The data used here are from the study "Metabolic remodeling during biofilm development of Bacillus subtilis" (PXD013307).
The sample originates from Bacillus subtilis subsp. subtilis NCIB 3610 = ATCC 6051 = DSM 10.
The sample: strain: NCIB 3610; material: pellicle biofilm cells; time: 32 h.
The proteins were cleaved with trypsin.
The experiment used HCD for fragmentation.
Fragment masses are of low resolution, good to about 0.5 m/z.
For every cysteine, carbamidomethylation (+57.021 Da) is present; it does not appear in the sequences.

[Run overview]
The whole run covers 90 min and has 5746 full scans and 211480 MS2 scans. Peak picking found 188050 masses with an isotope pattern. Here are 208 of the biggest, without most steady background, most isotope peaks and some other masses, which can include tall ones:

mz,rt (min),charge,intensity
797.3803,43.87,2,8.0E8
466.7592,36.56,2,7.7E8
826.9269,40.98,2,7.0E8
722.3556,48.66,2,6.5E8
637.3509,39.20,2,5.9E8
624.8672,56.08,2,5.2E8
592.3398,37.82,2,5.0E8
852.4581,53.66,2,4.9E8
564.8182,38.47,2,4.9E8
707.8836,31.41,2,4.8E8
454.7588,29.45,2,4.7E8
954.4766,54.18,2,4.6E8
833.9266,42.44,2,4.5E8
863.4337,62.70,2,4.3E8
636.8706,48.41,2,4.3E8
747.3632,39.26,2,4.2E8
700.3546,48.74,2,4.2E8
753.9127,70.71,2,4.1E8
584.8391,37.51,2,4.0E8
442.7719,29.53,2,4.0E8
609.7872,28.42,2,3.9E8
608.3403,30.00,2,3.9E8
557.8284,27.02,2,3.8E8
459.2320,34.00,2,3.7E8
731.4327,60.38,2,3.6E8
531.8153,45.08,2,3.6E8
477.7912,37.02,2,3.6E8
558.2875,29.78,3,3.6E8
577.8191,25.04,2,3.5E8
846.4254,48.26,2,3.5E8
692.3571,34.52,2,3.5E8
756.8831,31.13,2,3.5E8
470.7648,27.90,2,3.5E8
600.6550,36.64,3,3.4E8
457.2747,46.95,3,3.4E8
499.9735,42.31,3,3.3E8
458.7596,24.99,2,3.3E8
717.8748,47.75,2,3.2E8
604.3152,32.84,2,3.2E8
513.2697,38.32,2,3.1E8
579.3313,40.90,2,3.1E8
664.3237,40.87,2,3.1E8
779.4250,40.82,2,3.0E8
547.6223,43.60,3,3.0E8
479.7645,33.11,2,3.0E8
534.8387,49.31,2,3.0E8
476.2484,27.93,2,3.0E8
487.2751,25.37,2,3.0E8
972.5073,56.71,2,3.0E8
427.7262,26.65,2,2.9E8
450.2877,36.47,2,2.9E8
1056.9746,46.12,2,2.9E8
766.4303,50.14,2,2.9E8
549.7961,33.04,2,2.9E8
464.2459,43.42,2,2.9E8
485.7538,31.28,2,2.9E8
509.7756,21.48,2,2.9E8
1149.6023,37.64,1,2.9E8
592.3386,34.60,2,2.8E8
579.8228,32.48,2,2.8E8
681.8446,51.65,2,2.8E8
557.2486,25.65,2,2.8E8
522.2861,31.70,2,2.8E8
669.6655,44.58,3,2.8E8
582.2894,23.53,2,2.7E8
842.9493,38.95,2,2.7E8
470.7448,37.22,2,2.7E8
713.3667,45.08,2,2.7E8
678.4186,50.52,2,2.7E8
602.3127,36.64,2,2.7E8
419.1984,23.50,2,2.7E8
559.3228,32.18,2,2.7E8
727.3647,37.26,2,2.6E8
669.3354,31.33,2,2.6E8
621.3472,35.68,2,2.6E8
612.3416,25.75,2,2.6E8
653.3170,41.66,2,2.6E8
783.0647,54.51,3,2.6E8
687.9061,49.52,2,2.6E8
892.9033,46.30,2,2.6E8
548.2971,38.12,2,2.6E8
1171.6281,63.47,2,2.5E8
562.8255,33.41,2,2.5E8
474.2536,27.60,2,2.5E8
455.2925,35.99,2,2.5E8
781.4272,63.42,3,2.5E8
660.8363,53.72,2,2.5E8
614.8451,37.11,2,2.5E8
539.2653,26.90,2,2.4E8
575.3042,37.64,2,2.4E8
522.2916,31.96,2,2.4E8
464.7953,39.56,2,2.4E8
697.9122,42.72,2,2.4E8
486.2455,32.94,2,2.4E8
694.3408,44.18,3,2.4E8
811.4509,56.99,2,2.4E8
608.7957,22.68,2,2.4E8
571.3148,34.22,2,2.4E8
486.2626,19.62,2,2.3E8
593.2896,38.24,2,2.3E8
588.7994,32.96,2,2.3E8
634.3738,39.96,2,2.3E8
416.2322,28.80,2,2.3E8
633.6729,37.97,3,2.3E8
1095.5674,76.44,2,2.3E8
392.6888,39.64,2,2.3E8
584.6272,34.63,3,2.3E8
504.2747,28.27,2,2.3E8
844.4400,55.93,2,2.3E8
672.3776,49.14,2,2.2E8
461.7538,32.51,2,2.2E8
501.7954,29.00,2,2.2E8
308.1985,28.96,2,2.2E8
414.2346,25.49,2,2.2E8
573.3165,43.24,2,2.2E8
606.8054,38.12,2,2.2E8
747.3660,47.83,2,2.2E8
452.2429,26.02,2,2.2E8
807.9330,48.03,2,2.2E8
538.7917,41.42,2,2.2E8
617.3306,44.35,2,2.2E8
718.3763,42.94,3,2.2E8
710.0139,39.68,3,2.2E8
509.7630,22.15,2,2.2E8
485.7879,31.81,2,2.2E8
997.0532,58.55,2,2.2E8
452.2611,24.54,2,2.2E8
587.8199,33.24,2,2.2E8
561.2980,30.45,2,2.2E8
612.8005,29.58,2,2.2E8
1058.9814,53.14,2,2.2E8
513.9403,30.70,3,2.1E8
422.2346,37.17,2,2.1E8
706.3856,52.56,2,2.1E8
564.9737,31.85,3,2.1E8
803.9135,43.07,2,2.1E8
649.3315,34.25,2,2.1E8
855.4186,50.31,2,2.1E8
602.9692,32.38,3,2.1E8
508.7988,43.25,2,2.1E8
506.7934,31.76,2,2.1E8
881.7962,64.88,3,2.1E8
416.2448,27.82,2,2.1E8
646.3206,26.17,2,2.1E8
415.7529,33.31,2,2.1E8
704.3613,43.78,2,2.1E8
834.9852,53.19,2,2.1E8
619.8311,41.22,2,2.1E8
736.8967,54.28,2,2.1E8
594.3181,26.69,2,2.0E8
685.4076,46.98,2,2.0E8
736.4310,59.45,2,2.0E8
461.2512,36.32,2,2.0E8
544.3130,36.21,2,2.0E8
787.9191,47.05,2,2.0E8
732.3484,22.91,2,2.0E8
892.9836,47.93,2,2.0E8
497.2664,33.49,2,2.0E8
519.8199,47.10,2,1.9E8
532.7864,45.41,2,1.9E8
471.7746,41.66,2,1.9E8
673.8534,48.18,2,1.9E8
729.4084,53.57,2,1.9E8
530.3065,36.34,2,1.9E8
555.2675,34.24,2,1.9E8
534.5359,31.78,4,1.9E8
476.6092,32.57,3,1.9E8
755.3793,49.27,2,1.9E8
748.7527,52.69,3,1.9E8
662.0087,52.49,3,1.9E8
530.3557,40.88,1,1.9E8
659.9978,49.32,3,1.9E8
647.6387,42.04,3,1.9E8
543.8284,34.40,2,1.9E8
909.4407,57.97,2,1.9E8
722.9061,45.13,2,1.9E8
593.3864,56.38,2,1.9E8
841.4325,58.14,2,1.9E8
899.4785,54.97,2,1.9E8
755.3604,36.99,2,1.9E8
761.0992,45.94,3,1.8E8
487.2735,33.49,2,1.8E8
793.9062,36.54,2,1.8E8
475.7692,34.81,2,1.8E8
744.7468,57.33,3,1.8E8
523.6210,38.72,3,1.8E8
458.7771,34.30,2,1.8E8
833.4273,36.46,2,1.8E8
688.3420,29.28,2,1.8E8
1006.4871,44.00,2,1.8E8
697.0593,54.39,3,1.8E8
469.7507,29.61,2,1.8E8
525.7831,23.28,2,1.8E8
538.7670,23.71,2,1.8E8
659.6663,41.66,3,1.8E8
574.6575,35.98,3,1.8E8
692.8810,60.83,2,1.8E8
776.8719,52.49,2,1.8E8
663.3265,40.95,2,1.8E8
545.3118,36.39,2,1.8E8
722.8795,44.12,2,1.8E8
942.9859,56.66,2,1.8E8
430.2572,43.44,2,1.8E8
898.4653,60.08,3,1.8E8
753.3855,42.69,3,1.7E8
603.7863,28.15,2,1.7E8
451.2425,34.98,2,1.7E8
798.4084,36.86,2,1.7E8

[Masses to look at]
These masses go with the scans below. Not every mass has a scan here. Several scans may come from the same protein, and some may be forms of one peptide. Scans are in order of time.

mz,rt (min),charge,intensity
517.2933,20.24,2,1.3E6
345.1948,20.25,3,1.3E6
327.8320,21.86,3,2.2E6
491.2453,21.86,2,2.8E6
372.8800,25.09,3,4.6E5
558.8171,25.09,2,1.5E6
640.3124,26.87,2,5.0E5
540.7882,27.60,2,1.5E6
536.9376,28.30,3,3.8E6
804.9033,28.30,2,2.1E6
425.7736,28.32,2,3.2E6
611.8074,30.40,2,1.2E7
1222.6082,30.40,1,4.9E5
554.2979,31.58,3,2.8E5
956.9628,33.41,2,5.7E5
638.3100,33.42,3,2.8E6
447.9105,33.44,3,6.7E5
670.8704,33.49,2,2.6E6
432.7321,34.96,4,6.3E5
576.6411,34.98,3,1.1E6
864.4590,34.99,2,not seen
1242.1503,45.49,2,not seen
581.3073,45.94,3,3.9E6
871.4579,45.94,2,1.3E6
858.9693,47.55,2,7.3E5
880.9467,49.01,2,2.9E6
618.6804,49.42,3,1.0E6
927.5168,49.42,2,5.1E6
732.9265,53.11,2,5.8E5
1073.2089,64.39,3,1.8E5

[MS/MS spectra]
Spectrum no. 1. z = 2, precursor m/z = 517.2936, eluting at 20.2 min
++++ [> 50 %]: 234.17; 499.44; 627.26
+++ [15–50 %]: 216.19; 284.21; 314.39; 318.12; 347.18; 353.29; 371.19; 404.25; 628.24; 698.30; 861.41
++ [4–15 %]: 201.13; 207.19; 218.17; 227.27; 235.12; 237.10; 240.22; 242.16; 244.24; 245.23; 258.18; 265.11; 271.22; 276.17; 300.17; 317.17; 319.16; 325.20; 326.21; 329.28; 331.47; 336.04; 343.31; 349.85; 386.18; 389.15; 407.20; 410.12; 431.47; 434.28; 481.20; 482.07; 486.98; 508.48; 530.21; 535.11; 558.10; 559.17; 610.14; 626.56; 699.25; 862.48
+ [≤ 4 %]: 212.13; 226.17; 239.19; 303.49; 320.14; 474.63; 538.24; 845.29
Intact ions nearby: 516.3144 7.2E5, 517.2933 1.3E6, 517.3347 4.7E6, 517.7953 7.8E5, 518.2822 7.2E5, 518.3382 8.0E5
Fragment ions: y5(2+) 314.39 | b3-H2O 318.12 | b3 336.04 | y6(2+) 349.85 | b4-H2O 389.15 | b4 407.20 | y7(2+) 431.47 | precursor-H2O(2+) 508.48 | y4 530.21 | y5 627.26 | y5 iso1 628.24 | y6 698.30 | y6 iso1 699.25 | y7 861.41 | y7 iso1 862.48
Best hit: ATYAPNIKR
Assignment confidence: very strong
Other contenders: none
From: Methionyl-tRNA formyltransferase (fmt, P94463)

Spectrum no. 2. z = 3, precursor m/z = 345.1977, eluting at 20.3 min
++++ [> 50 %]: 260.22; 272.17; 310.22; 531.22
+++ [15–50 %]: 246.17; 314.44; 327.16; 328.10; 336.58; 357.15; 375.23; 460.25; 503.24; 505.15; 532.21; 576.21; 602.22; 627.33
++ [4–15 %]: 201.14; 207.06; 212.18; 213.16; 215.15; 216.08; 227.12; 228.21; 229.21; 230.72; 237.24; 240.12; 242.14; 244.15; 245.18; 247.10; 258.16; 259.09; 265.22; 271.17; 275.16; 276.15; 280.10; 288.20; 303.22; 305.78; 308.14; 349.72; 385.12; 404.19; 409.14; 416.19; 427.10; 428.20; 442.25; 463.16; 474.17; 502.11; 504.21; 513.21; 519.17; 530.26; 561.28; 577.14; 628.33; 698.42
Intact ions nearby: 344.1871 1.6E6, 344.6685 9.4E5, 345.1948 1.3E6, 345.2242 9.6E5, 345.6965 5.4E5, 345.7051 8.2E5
The same neutral mass as scan 1, in a different charge state and at about the same time. Shared peaks include scan 1's y4, y5, y5(2+), y6 and y6(2+).
Fragment ions: y2 303.22 | a3 308.14 | y5(2+) 314.44 | y6(2+) 349.72 | y3 416.19 | y4 530.26 | y5 627.33 | y5 iso1 628.33 | y6 698.42
Best hit: ATYAPNIKR
Assignment confidence: strong
Other contenders: none
From: Methionyl-tRNA formyltransferase (fmt, P94463)

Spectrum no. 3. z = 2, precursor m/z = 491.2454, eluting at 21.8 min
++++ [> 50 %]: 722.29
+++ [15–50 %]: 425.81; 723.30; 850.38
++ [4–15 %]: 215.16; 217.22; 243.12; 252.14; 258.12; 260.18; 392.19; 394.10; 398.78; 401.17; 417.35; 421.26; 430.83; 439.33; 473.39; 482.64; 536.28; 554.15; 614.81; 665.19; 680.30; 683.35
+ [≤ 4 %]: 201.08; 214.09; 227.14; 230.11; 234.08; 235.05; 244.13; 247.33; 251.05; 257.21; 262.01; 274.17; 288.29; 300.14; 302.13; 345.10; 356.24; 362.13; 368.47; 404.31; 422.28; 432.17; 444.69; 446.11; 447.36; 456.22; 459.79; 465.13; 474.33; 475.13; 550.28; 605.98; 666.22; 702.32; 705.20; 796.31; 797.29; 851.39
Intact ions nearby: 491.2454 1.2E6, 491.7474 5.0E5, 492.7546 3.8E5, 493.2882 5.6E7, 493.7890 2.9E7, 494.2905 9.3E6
Fragment ions: b2-NH3 243.12 | b2 260.18 | y2 274.17 | b3-NH3 300.14 | y3 421.26 | y3 iso1 422.28 | y7(2+) 425.81 | b4 446.11 | y4 536.28 | a6 680.30 | y6 722.29 | y6 iso1 723.30 | y7 850.38 | y7 iso1 851.39
Best hit: MKGEDFVR
Assignment confidence: very strong
Other contenders: none
From: Methionyl-tRNA formyltransferase (fmt, P94463)

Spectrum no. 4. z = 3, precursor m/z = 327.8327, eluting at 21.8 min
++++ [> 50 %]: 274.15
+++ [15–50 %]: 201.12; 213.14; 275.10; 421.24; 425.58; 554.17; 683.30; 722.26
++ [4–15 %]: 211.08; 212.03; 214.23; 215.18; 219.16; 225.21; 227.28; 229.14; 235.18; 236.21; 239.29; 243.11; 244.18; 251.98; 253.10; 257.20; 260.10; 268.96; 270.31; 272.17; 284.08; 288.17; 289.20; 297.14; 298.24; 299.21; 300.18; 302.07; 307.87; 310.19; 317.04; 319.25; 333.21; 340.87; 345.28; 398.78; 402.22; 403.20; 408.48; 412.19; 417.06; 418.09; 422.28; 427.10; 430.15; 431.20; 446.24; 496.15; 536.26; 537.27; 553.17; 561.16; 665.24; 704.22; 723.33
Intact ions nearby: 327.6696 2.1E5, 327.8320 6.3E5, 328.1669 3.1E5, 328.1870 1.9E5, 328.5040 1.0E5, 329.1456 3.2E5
Same neutral mass as scan 3, in a different charge state and at about the same time. The peaks in common include that scan's b2, b4, y2, y3, y4, y6 and y7(2+).
Fragment ions: y2-NH3 257.20 | b2 260.10 | y2 274.15 | b3 317.04 | y5(2+) 333.21 | y3 421.24 | y3 iso1 422.28 | y7(2+) 425.58 | b4 446.24 | y4 536.26 | y4 iso1 537.27 | b5 561.16 | y5 665.24 | y6 722.26 | y6 iso1 723.33
Best hit: MKGEDFVR
Assignment confidence: very strong
Other contenders: none
From: Methionyl-tRNA formyltransferase (fmt, P94463)

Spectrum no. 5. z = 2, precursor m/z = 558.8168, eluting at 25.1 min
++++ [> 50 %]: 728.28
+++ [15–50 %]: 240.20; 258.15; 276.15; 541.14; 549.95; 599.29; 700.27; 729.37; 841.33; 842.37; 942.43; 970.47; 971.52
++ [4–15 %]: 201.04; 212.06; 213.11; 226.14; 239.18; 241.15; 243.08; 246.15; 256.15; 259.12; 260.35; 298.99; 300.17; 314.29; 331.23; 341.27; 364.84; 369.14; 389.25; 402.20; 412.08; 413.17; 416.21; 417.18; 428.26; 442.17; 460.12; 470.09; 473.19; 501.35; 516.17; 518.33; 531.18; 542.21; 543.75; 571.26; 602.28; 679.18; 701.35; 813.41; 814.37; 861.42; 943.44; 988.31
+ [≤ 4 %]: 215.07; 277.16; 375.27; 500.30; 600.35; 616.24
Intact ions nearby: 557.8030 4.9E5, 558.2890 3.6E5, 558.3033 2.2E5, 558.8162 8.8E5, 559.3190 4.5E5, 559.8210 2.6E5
Fragment ions: b2-NH3 239.18 | b2 256.15 | y2-H2O 258.15 | y2 276.15 | a3 341.27 | b3 369.14 | y3 389.25 | y4 518.33 | precursor-H2O(2+) 549.95 | b5 599.29 | b5 iso1 600.35 | a6 700.27 | b6 728.28 | b6 iso1 729.37 | a7 813.41 | b7 841.33 | b7 iso1 842.37 | y7 861.42 | a8 942.43 | b8 970.47 | b8 iso1 971.52
Best hit: VRLTEEIEK
Assignment confidence: very strong
Other contenders: none
From: Methionyl-tRNA formyltransferase (fmt, P94463)

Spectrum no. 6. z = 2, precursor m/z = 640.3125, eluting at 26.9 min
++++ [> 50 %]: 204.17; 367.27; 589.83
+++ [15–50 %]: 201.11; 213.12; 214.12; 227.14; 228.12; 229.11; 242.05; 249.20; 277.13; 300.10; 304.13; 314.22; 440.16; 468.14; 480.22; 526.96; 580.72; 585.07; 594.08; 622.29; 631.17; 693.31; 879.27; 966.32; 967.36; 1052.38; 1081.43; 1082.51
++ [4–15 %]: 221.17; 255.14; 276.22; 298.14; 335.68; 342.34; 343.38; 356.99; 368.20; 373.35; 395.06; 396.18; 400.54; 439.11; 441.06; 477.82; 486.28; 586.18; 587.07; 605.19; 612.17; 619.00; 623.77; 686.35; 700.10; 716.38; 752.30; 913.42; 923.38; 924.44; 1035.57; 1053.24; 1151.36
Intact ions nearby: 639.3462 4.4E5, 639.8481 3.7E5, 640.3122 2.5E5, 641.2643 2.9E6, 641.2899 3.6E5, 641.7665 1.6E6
Fragment ions: y2 204.17 | b3 314.22 | y3 367.27 | y3 iso1 368.20 | b5-H2O or y8(2+) 440.16 | y4 480.22 | y11(2+) 589.83 | y5 594.08 | precursor-H2O(2+) 631.17 | b7 686.35 | y6 693.31 | y8 879.27 | b9 913.42 | y9 966.32 | y9 iso1 967.36 | y10 1081.43 | y10 iso1 1082.51
Best hit: TPDSGEVNIYGK
Assignment confidence: very strong
Other contenders: none
From: Putative ABC transporter ATP-binding protein YjkB (yjkB, O34756)

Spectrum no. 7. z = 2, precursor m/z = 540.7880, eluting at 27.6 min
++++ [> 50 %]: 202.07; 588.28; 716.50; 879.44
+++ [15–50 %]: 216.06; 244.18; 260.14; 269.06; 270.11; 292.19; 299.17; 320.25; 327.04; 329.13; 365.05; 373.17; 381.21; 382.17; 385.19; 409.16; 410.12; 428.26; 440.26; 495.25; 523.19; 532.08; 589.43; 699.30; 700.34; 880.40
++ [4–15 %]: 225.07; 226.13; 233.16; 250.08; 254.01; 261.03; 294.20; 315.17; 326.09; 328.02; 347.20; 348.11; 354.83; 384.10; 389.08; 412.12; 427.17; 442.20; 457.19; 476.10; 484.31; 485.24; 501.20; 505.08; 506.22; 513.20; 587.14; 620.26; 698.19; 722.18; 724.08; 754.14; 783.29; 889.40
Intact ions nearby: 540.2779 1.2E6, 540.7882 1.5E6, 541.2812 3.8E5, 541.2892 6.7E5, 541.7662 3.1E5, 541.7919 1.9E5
Fragment ions: b2 202.07 | y2 260.14 | b3-NH3 348.11 | b3 365.05 | y3 373.17 | y7(2+) 440.26 | b4-NH3 476.10 | y4-NH3 484.31 | y4 501.20 | y5 588.28 | y5 iso1 589.43 | y6 716.50 | y7 879.44 | y7 iso1 880.40
Best hit: SNYQSQLLK
Assignment confidence: very strong
Other contenders: none
From: HTH-type transcriptional regulator CysL (cysL, P39647)

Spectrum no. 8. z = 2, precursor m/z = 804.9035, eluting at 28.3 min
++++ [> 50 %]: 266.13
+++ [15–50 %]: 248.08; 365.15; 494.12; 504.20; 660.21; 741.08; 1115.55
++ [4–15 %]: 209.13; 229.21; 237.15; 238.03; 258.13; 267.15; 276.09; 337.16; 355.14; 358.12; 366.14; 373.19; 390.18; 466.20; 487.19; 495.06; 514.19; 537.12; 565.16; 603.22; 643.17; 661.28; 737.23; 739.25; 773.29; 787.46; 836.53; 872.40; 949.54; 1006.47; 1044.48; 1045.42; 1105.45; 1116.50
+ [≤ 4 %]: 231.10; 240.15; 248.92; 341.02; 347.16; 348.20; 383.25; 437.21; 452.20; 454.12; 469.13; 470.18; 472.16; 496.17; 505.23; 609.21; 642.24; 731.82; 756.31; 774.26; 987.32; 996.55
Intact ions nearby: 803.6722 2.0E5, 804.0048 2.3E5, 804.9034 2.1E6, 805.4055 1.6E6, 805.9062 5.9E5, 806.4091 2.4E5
Fragment ions: b3-H2O 248.08 | y2-H2O 258.13 | b3 266.13 | y2 276.09 | a4 337.16 | b4-H2O 347.16 | b4 365.15 | b4 iso1 366.14 | y3-NH3 373.19 | y3 390.18 | a5 466.20 | y4-NH3 487.19 | b5 494.12 | b5 iso1 495.06 | y4 504.20 | y4 iso1 505.23 | b6 565.16 | y5 603.22 | y6-H2O 642.24 | y6-NH3 643.17 | y6 660.21 | y6 iso1 661.28 | b8 737.23 | y14(2+) 741.08 | y7-NH3 756.31 | y7 773.29 | y7 iso1 774.26 | b9 836.53 | y8 872.40 | b10 949.54 | b11 1006.47 | y10 1044.48 | y10 iso1 1045.42 | b12 1105.45 | y11 1115.55 | y11 iso1 1116.50
Best hit: GAHVEAGDVLGVNNEK
Assignment confidence: very strong
Other contenders: none
From: Methionyl-tRNA formyltransferase (fmt, P94463)

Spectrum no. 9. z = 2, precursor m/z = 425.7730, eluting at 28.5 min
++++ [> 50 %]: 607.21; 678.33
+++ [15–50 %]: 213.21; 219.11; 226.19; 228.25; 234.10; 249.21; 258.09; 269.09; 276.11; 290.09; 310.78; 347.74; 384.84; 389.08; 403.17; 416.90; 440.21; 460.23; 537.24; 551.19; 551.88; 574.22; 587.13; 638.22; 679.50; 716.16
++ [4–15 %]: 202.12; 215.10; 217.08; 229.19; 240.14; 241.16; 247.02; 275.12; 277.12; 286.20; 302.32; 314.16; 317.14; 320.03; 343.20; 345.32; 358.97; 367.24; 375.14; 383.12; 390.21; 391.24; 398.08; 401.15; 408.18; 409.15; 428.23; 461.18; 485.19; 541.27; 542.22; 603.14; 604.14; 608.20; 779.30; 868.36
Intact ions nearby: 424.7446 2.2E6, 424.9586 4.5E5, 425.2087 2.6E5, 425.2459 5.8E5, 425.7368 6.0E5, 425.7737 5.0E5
Fragment ions: b2 213.21 | a3 286.20 | b3 314.16 | y3 343.20 | precursor-H2O(2+) 416.90 | y4 440.21 | y5 537.24 | y6 638.22
Best hit: VLTPPPVK
Assignment confidence: strong
Other contenders: none
From: Methionyl-tRNA formyltransferase (fmt, P94463)

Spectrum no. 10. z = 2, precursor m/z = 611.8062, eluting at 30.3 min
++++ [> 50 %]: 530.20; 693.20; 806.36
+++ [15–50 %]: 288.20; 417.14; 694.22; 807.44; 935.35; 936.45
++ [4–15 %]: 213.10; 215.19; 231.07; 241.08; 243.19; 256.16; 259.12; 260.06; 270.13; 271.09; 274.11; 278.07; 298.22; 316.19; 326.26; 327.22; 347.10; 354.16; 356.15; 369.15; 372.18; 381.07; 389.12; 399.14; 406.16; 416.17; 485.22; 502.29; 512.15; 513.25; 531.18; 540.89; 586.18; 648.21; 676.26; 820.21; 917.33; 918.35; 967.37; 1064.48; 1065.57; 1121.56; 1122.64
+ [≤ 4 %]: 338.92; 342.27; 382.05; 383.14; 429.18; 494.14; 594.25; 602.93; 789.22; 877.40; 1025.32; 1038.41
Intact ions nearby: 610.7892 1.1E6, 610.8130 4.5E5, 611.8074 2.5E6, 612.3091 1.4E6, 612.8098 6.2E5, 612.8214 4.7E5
Fragment ions: y2-H2O or b3-H2O 270.13 | y2 288.20 | a4 389.12 | b4-H2O or y3-NH3 399.14 | y3 416.17 | b4 417.14 | y4-NH3 513.25 | b5 or y4 530.20 | precursor-H2O(2+) 602.93 | y5 or b6 693.20 | b7-H2O 789.22 | y6 806.36 | y6 iso1 807.44 | y7 or b8 935.35 | y8 1064.48 | y8 iso1 1065.57 | y9 1121.56 | y9 iso1 1122.64
Best hit: TGEELYNQIR
Assignment confidence: very strong
Other contenders: none
From: Methionyl-tRNA formyltransferase (fmt, P94463)

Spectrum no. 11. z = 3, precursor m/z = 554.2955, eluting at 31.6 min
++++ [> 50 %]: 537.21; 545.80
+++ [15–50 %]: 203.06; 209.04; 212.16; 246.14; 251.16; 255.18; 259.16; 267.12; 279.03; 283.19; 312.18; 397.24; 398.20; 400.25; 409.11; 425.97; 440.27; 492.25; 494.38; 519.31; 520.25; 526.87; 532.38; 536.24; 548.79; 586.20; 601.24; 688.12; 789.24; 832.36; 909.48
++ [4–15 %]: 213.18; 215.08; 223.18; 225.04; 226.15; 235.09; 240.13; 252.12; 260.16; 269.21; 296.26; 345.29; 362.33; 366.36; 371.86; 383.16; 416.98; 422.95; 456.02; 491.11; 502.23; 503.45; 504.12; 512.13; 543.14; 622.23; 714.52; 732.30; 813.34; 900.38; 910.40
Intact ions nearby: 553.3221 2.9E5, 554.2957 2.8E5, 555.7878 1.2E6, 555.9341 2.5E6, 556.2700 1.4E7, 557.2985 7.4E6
Fragment ions: no assignments
Best hit: unassigned

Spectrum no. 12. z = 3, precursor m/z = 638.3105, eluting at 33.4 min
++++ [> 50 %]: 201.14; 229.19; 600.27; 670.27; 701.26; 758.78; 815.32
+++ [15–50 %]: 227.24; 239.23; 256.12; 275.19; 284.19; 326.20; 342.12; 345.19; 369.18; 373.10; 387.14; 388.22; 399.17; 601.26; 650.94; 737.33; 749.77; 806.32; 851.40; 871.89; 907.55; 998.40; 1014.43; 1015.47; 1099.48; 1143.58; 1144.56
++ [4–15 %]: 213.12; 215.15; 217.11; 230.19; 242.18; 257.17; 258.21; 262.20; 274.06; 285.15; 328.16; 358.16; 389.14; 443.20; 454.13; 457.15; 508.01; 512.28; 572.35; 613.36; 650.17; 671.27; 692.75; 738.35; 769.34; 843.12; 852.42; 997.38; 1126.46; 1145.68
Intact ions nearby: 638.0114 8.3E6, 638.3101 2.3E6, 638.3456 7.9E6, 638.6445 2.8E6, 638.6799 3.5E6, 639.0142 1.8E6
Fragment ions: a2 201.14 | b2 229.19 | y2 262.20 | b3 328.16 | y3 399.17 | b4 443.20 | y4 512.28 | y5 613.36 | b12(2+) 650.94 | y6 670.27 | y6 iso1 671.27 | b13(2+) 701.26 | y7 769.34 | y15(2+) 843.12 | y16(2+) 907.55 | y9 998.40 | y10 1099.48 | b10 1144.56 | b10 iso1 1145.68
Best hit: VEVDIEETDNVGTLHDK
Assignment confidence: very strong
Other contenders: none
From: Methionyl-tRNA formyltransferase (fmt, P94463)

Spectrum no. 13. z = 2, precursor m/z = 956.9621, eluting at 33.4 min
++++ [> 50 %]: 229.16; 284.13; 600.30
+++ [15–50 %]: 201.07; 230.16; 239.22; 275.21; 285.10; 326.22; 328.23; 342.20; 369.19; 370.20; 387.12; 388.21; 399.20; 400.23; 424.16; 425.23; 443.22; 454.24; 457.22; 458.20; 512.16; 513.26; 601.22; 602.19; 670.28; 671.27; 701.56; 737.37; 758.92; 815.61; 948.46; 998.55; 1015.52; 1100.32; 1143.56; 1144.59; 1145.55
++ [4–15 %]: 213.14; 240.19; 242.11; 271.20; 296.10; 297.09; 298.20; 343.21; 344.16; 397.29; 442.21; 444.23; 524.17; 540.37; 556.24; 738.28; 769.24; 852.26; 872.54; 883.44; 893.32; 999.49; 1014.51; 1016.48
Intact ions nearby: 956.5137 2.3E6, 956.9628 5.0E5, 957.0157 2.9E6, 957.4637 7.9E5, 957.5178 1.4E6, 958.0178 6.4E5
The same neutral mass as scan 12, at another charge and at about the same time. Recurring here: scan 12's b2, b3, b4, b10, y3, y4, y6 and y9.
Fragment ions: a2 201.07 | b2 229.16 | b3 328.23 | y3 399.20 | b4-H2O 425.23 | y8(2+) 442.21 | b4 443.22 | b4 iso1 444.23 | y4 512.16 | b5 556.24 | y6 670.28 | y6 iso1 671.27 | y8 883.44 | y9 998.55 | b10 1144.59 | b10 iso1 1145.55
Best hit: VEVDIEETDNVGTLHDK
Assignment confidence: very strong
Other contenders: none
From: Methionyl-tRNA formyltransferase (fmt, P94463)

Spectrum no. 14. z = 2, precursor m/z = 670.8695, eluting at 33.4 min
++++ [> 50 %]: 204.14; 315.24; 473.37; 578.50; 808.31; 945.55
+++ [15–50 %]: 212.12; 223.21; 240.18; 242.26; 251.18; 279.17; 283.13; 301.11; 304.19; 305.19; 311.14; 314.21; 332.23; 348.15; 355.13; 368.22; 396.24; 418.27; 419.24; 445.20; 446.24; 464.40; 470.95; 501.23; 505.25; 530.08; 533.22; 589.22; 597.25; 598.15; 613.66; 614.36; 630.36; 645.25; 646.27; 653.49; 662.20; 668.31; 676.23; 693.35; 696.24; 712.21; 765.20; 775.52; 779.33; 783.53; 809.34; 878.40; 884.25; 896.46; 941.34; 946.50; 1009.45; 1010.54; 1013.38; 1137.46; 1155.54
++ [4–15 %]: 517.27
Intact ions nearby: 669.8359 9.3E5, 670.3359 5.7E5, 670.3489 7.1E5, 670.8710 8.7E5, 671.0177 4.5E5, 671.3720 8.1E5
Fragment ions: y2 204.14 | b4 283.13 | y3-H2O 314.21 | y3 332.23 | a5 368.22 | b5 396.24 | y4 445.20 | y4 iso1 446.24 | y8(2+) 473.37 | y9(2+) 530.08 | b6 533.22 | y10(2+) 578.50 | y6 645.25 | y6 iso1 646.27 | b7 696.24 | b8 783.53 | y7 808.31 | y7 iso1 809.34 | b9-H2O 878.40 | b9 896.46 | y8 945.55 | y8 iso1 946.50 | b10 1009.45 | b10 iso1 1010.54 | b11 1137.46 | y10 1155.54
Best hit: GGAPIHYSILQGK
Assignment confidence: very strong
Other contenders: none
From: Methionyl-tRNA formyltransferase (fmt, P94463)

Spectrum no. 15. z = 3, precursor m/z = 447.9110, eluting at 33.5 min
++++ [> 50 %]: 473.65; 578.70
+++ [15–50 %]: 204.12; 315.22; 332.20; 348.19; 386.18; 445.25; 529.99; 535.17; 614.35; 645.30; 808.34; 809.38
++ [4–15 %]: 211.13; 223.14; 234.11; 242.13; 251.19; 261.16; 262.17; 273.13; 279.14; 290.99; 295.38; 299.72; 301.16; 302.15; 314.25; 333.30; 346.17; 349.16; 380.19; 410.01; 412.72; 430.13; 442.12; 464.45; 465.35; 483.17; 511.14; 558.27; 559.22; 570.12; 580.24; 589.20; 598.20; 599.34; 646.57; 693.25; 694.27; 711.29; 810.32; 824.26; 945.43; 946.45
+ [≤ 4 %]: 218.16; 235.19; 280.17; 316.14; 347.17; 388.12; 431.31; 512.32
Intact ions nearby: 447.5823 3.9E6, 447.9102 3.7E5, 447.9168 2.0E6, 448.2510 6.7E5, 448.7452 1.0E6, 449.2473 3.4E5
Fragment ions: no assignments
Best hit: unidentified

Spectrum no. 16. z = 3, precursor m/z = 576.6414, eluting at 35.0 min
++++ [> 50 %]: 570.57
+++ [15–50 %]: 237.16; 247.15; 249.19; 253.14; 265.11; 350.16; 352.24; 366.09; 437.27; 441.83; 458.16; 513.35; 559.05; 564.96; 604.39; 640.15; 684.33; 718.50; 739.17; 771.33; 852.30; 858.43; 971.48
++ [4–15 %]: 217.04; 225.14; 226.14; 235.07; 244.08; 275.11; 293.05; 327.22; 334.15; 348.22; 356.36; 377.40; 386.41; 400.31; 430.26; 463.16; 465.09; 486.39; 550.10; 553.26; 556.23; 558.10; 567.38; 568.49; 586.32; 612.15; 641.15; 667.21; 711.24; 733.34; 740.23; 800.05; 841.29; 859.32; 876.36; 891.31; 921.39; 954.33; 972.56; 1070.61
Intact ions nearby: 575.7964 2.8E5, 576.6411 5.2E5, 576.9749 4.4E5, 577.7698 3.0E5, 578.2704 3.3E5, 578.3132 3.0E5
Fragment ions: y2-H2O 226.14 | y2 244.08 | a2 265.11 | b2 293.05 | y7(2+) 386.41 | y3 400.31 | y9(2+) 486.39 | y4 513.35 | precursor-H2O(3+) 570.57 | y11(2+) 604.39 | y6 684.33 | y13(2+) 718.50 | y7 771.33 | y14(2+) 800.05 | y8 858.43 | y8 iso1 859.32 | y9 971.48 | y9 iso1 972.56 | y10 1070.61
Best hit: EYLDHVLSSNGLRPK
Assignment confidence: very strong
Other contenders: none
From: HTH-type transcriptional regulator CysL (cysL, P39647)

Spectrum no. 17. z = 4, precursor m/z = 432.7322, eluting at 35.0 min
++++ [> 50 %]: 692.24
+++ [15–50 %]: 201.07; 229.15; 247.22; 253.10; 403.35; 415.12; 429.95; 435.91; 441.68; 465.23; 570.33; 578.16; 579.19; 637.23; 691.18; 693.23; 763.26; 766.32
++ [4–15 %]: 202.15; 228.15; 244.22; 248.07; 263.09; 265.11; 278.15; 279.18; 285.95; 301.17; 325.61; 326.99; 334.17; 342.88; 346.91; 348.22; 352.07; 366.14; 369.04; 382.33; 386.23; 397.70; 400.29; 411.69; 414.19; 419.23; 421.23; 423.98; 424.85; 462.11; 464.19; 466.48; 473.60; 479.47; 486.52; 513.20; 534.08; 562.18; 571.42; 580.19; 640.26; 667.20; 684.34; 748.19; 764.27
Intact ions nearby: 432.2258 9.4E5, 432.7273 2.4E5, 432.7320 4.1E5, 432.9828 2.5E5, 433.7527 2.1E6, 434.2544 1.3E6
Same neutral mass as scan 16, in a different charge state and at about the same time. The peaks in common include that scan's y2, y3, y6, y7(2+) and y9(2+).
Fragment ions: y2 244.22 | a2 265.11 | y6(2+) 342.88 | y3-H2O 382.33 | y7(2+) 386.23 | y3 400.29 | y8(2+) 429.95 | b7(2+) 435.91 | b8(2+) or y13(3+) 479.47 | y9(2+) 486.52 | y5 570.33 | y5 iso1 571.42 | b5-H2O 640.26 | y6 684.34
Best hit: EYLDHVLSSNGLRPK
Assignment confidence: very strong
Other contenders: none
From: HTH-type transcriptional regulator CysL (cysL, P39647)

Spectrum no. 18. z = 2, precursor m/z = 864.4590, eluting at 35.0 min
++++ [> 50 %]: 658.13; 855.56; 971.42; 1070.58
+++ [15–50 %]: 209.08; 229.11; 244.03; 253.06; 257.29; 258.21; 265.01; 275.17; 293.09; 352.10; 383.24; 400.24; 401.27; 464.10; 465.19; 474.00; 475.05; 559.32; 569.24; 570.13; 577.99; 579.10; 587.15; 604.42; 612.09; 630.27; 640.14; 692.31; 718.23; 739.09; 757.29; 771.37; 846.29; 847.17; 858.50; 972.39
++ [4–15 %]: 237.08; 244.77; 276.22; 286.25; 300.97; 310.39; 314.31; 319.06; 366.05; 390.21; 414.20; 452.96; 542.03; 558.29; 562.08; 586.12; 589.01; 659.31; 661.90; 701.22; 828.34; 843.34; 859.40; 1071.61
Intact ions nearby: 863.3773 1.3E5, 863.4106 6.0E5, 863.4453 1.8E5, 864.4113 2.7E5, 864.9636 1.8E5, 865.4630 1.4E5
The same neutral mass as scan 16, at another charge and at about the same time. The peaks in common include scan 16's b2, y2, y3, y7, y8, y9, y10 and y11(2+).
Fragment ions: y2 244.03 | a2 265.01 | b2-H2O 275.17 | b2 293.09 | y3-NH3 383.24 | y3 400.24 | y11(2+) 604.42 | a5 630.27 | b5-H2O 640.14 | b5 658.13 | b5 iso1 659.31 | y12(2+) 661.90 | b6 757.29 | y7 771.37 | precursor-H2O(2+) 855.56 | y8 858.50 | y8 iso1 859.40 | y9 971.42 | y9 iso1 972.39 | y10 1070.58 | y10 iso1 1071.61
Best hit: EYLDHVLSSNGLRPK
Assignment confidence: very strong
Other contenders: none
From: HTH-type transcriptional regulator CysL (cysL, P39647)

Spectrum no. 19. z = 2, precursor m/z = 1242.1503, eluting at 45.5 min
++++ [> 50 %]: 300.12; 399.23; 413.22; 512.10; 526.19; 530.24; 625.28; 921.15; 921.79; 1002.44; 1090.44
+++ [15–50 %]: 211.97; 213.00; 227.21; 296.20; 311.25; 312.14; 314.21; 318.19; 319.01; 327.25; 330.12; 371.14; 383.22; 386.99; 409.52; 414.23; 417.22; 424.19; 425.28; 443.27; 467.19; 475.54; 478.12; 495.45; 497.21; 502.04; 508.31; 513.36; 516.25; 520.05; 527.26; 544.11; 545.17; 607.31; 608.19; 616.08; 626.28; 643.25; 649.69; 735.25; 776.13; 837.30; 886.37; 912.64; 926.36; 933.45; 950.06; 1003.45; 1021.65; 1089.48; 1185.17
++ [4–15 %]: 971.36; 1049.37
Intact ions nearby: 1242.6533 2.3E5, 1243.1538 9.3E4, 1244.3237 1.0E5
Fragment ions: b2 227.21 | b3-H2O 296.20 | b3 314.21 | b4 443.27 | a5 516.25 | b5-H2O 526.19 | b6-H2O 625.28 | b6-H2O iso1 626.28 | b6 643.25 | y17(2+) 921.15 | y8 1002.44 | y8 iso1 1003.45 | y9 1089.48
Best hit: LLSETVPNVIAGSISPEKQDEEK
Assignment confidence: strong
Other contenders: none
From: Methionyl-tRNA formyltransferase (fmt, P94463)

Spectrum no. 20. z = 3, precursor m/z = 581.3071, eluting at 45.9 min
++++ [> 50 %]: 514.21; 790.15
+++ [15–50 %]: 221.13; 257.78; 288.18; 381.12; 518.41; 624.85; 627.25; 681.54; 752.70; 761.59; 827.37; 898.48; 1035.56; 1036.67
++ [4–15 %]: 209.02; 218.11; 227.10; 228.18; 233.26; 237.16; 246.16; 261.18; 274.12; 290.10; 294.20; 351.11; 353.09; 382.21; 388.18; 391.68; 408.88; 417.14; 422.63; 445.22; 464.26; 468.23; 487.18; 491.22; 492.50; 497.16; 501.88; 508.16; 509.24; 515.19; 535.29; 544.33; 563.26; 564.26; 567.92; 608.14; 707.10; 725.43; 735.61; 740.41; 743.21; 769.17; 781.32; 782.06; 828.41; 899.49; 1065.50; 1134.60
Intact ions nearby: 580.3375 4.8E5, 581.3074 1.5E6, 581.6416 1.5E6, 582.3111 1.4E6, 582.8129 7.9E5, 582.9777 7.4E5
Fragment ions: y3(2+) 209.02 | b2 221.13 | y4(2+) 257.78 | y2 288.18 | a3 353.09 | b3 381.12 | b3 iso1 382.21 | y3 417.14 | b7(2+) 422.63 | y4-NH3 497.16 | y9-H2O(2+) 509.24 | y4 514.21 | y4 iso1 515.19 | y9(2+) 518.41 | y10(2+) 567.92 | b5 608.14 | y11(2+) 624.85 | y5 627.25 | y12(2+) 681.54 | y6 740.41 | y13(2+) 761.59 | y14(2+) 790.15 | y7 827.37 | y7 iso1 828.41 | y8 898.48 | y8 iso1 899.49 | y9 1035.56 | y9 iso1 1036.67 | y10 1134.60
Best hit: YGCINVHASLLPELR
Assignment confidence: very strong
Other contenders: none
From: Methionyl-tRNA formyltransferase (fmt, P94463)

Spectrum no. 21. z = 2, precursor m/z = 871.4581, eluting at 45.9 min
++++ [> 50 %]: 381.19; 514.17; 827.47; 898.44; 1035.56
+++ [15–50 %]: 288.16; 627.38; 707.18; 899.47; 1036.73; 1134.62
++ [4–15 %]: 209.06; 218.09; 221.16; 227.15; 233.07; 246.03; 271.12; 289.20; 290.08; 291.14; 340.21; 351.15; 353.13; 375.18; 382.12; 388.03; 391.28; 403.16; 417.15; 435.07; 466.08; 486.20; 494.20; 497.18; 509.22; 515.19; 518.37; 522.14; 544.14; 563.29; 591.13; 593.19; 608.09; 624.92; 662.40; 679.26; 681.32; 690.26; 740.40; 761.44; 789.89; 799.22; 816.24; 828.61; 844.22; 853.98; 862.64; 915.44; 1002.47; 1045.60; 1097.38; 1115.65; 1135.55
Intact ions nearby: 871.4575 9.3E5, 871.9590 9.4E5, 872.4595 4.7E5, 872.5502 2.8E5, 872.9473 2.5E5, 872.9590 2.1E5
The same neutral mass as scan 20, in a different charge state and at about the same time. Shared peaks include scan 20's y8, y9, y9(2+), y10, y11(2+), y12(2+), y13(2+) and y14(2+).
Fragment ions: b2 221.16 | y2-NH3 271.12 | y2 288.16 | a3 353.13 | b3 381.19 | b3 iso1 382.12 | y3 417.15 | a4 466.08 | b4 494.20 | y4-NH3 497.18 | y4 514.17 | y4 iso1 515.19 | y9(2+) 518.37 | b5-NH3 591.13 | b5 608.09 | y11(2+) 624.92 | y5 627.38 | a6 679.26 | y12(2+) 681.32 | b6-NH3 690.26 | b6 707.18 | y6 740.40 | y13(2+) 761.44 | y14(2+) 789.89 | y7 827.47 | y7 iso1 828.61 | b7 844.22 | precursor-H2O(2+) 862.64 | y8 898.44 | y8 iso1 899.47 | b8 915.44 | b9 1002.47 | y9 1035.56 | y9 iso1 1036.73 | y10 1134.62 | y10 iso1 1135.55
Best hit: YGCINVHASLLPELR
Assignment confidence: very strong
Other contenders: none
From: Methionyl-tRNA formyltransferase (fmt, P94463)

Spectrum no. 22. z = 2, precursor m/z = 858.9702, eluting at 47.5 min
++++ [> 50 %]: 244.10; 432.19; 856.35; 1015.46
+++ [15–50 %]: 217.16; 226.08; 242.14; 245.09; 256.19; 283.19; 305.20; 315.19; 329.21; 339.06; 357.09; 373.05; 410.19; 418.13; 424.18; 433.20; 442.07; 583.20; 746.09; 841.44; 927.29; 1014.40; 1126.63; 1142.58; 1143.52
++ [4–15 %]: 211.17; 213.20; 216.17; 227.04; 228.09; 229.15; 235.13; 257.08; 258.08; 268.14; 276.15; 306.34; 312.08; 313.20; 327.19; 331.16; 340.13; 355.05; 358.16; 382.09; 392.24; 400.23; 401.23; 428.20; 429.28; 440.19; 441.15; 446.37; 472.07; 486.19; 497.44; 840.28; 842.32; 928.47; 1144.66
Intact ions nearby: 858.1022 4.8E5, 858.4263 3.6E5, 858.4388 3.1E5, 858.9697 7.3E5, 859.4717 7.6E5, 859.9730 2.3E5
Fragment ions: a3 216.17 | b3-H2O 226.08 | b3 244.10 | a4 329.21 | b4-H2O 339.06 | b4 357.09 | a5 400.23 | b5-H2O 410.19 | b5 428.20 | y4 432.19 | y8 856.35 | y9 927.29 | y9 iso1 928.47 | y10 1014.40 | y11 1142.58
Best hit: TAALAFQSAPVLDGTVR
Assignment confidence: very strong
Other contenders: none
From: Putative ABC transporter ATP-binding protein YjkB (yjkB, O34756)

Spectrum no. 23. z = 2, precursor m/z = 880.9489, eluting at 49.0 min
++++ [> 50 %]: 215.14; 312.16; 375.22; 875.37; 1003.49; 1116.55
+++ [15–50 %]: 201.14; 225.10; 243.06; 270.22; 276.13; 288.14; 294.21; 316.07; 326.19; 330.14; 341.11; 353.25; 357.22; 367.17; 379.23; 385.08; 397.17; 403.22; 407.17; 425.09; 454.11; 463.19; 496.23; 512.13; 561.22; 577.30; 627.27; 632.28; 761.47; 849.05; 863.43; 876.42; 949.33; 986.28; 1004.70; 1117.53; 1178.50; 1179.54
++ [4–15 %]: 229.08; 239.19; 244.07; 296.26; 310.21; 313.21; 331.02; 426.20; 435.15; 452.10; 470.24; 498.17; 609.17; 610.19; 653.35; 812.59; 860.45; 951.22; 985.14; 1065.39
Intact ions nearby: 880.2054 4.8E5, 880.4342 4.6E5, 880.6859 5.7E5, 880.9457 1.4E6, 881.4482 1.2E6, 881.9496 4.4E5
Fragment ions: a2 215.14 | b2-H2O 225.10 | b2 243.06 | y2 276.13 | b3-H2O 312.16 | b3 330.14 | y3-H2O 357.22 | y3 375.22 | y4 561.22 | b6-H2O 627.27 | y5 632.28 | y6 761.47 | y7 875.37 | y7 iso1 876.42 | y8 1003.49 | y9 1116.55 | y9 iso1 1117.53
Best hit: EISISDLQNEAWVTR
Assignment confidence: very strong
Other contenders: none
From: HTH-type transcriptional regulator CysL (cysL, P39647)

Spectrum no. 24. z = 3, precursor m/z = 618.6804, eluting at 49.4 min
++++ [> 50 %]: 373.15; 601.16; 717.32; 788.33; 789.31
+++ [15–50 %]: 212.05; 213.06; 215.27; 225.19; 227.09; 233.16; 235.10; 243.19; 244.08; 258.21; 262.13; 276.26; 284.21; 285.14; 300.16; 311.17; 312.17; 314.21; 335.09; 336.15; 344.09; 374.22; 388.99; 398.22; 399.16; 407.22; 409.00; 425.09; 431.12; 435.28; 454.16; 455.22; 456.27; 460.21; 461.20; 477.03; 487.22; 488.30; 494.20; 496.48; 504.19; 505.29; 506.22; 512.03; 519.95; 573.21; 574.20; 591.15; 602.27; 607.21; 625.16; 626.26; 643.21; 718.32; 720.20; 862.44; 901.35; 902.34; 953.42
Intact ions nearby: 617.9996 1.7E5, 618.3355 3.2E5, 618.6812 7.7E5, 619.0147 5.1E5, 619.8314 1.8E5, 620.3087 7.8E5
Relative to scan 19, the neutral mass is about 629.27 Da lighter. The peaks in common include scan 19's b2, b3 and b6. Moved by the same mass: that scan's y8 to 373.15 (y3 here), y9 to 460.21 (y4 here).
Fragment ions: b2 227.09 | y2 276.26 | b3 314.21 | y3 373.15 | y3 iso1 374.22 | y4 460.21 | y5 573.21 | b6 643.21 | y7 717.32 | y7 iso1 718.32 | y8 788.33 | y8 iso1 789.31 | y9 901.35 | y9 iso1 902.34 | b9 953.42
Best hit: LLSETVPNVIAGSISPEK
Assignment confidence: very strong
Other contenders: none
From: Methionyl-tRNA formyltransferase (fmt, P94463)

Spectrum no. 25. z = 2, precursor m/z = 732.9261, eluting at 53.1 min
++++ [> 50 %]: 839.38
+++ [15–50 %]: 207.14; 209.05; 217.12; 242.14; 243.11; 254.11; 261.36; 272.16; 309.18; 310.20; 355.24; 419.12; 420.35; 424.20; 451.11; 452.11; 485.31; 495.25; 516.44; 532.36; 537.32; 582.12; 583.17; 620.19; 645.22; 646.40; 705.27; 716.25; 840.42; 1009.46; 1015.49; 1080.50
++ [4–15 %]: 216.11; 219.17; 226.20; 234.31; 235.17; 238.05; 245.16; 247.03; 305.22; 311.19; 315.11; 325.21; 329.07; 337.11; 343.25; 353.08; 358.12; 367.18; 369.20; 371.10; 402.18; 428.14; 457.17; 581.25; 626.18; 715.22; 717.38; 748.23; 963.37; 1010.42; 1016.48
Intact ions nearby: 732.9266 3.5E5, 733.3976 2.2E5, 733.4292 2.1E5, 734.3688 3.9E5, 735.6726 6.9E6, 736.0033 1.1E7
Fragment ions: b3-H2O 254.11 | b3 272.16 | b4-H2O 367.18 | y7(2+) 420.35 | a5 428.14 | a6 485.31 | b6-H2O 495.25 | y5 645.22 | b8-H2O 705.27 | y7 839.38 | y7 iso1 840.42 | y9 1009.46 | y9 iso1 1010.42 | y10 1080.50
Best hit: LASLAGLPPELLDR
Assignment confidence: strong
Other contenders: none
From: Putative ABC transporter ATP-binding protein YjkB (yjkB, O34756)

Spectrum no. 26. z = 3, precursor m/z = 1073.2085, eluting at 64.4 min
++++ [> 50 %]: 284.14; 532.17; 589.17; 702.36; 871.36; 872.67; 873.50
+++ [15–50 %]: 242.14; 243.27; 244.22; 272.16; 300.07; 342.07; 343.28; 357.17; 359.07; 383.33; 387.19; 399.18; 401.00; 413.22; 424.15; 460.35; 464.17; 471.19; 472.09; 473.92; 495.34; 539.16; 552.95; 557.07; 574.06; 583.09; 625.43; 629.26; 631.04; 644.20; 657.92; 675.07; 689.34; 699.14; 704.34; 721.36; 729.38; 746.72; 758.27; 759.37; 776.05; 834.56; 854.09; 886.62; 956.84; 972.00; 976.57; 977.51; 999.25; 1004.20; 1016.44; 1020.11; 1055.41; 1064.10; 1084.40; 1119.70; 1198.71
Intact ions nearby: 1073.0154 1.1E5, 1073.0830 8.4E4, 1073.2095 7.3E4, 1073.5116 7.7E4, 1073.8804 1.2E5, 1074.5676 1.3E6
Fragment ions: b2 244.22 | y6 532.17 | y7 589.17 | y8 702.36 | y10 872.67 | y10 iso1 873.50 | y12 1084.40
Best hit: QDGQTYDVLQDVTGDIQQGAIVAVLGPSGSGK selected as M+1
Assignment confidence: weak
Other contenders: QDGQTYDVLQDVTGDIQQGALVAVLGPSGSGK selected as M+1 (weak)
Mass alone cannot separate the I and L versions.
From: Putative ABC transporter ATP-binding protein YjkB (yjkB, O34756)

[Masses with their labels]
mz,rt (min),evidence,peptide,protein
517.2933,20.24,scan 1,ATYAPNIKR,fmt
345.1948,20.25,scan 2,ATYAPNIKR,fmt
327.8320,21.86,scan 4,MKGEDFVR,fmt
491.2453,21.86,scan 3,MKGEDFVR,fmt
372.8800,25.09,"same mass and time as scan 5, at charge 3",VRLTEEIEK,fmt
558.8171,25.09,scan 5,VRLTEEIEK,fmt
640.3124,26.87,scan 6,TPDSGEVNIYGK,yjkB
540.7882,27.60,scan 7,SNYQSQLLK,cysL
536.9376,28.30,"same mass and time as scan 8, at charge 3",GAHVEAGDVLGVNNEK,fmt
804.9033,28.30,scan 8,GAHVEAGDVLGVNNEK,fmt
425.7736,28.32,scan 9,VLTPPPVK,fmt
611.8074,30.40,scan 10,TGEELYNQIR,fmt
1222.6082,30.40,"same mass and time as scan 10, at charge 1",TGEELYNQIR,fmt
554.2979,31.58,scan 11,unassigned,-
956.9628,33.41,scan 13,VEVDIEETDNVGTLHDK,fmt
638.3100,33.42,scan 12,VEVDIEETDNVGTLHDK,fmt
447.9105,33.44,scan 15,unassigned,-
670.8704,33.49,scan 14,GGAPIHYSILQGK,fmt
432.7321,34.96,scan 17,EYLDHVLSSNGLRPK,cysL
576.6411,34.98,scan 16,EYLDHVLSSNGLRPK,cysL
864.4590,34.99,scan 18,EYLDHVLSSNGLRPK,cysL
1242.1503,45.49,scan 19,LLSETVPNVIAGSISPEKQDEEK,fmt
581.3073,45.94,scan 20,YGCINVHASLLPELR,fmt
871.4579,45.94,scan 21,YGCINVHASLLPELR,fmt
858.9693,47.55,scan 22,TAALAFQSAPVLDGTVR,yjkB
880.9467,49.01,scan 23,EISISDLQNEAWVTR,cysL
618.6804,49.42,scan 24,LLSETVPNVIAGSISPEK,fmt
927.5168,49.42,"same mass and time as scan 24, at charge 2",LLSETVPNVIAGSISPEK,fmt
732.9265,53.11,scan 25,LASLAGLPPELLDR,yjkB
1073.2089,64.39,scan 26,QDGQTYDVLQDVTGDIQQGAIVAVLGPSGSGK selected as M+1 (I or L uncertain),yjkB

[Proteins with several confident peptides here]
- Scans 1, 2, 3, 4, 5, 8, 9, 10, 12, 13, 14, 19, 20, 21 and 24: 11 peptides of Methionyl-tRNA formyltransferase (fmt, P94463). These scans cover residues 43-50, 66-74, 102-129, 152-168, 176-207, 217-226 and 293-316 of its 317 residues.
- Scans 6, 22, 25 and 26: 4 peptides of Putative ABC transporter ATP-binding protein YjkB (yjkB, O34756). These scans cover residues 24-55, 67-78, 91-107 and 127-140 of its 250 residues.
- Scans 7, 16, 17, 18 and 23: 3 peptides of HTH-type transcriptional regulator CysL (cysL, P39647). These scans cover residues 180-194, 202-216 and 291-299 of its 299 residues.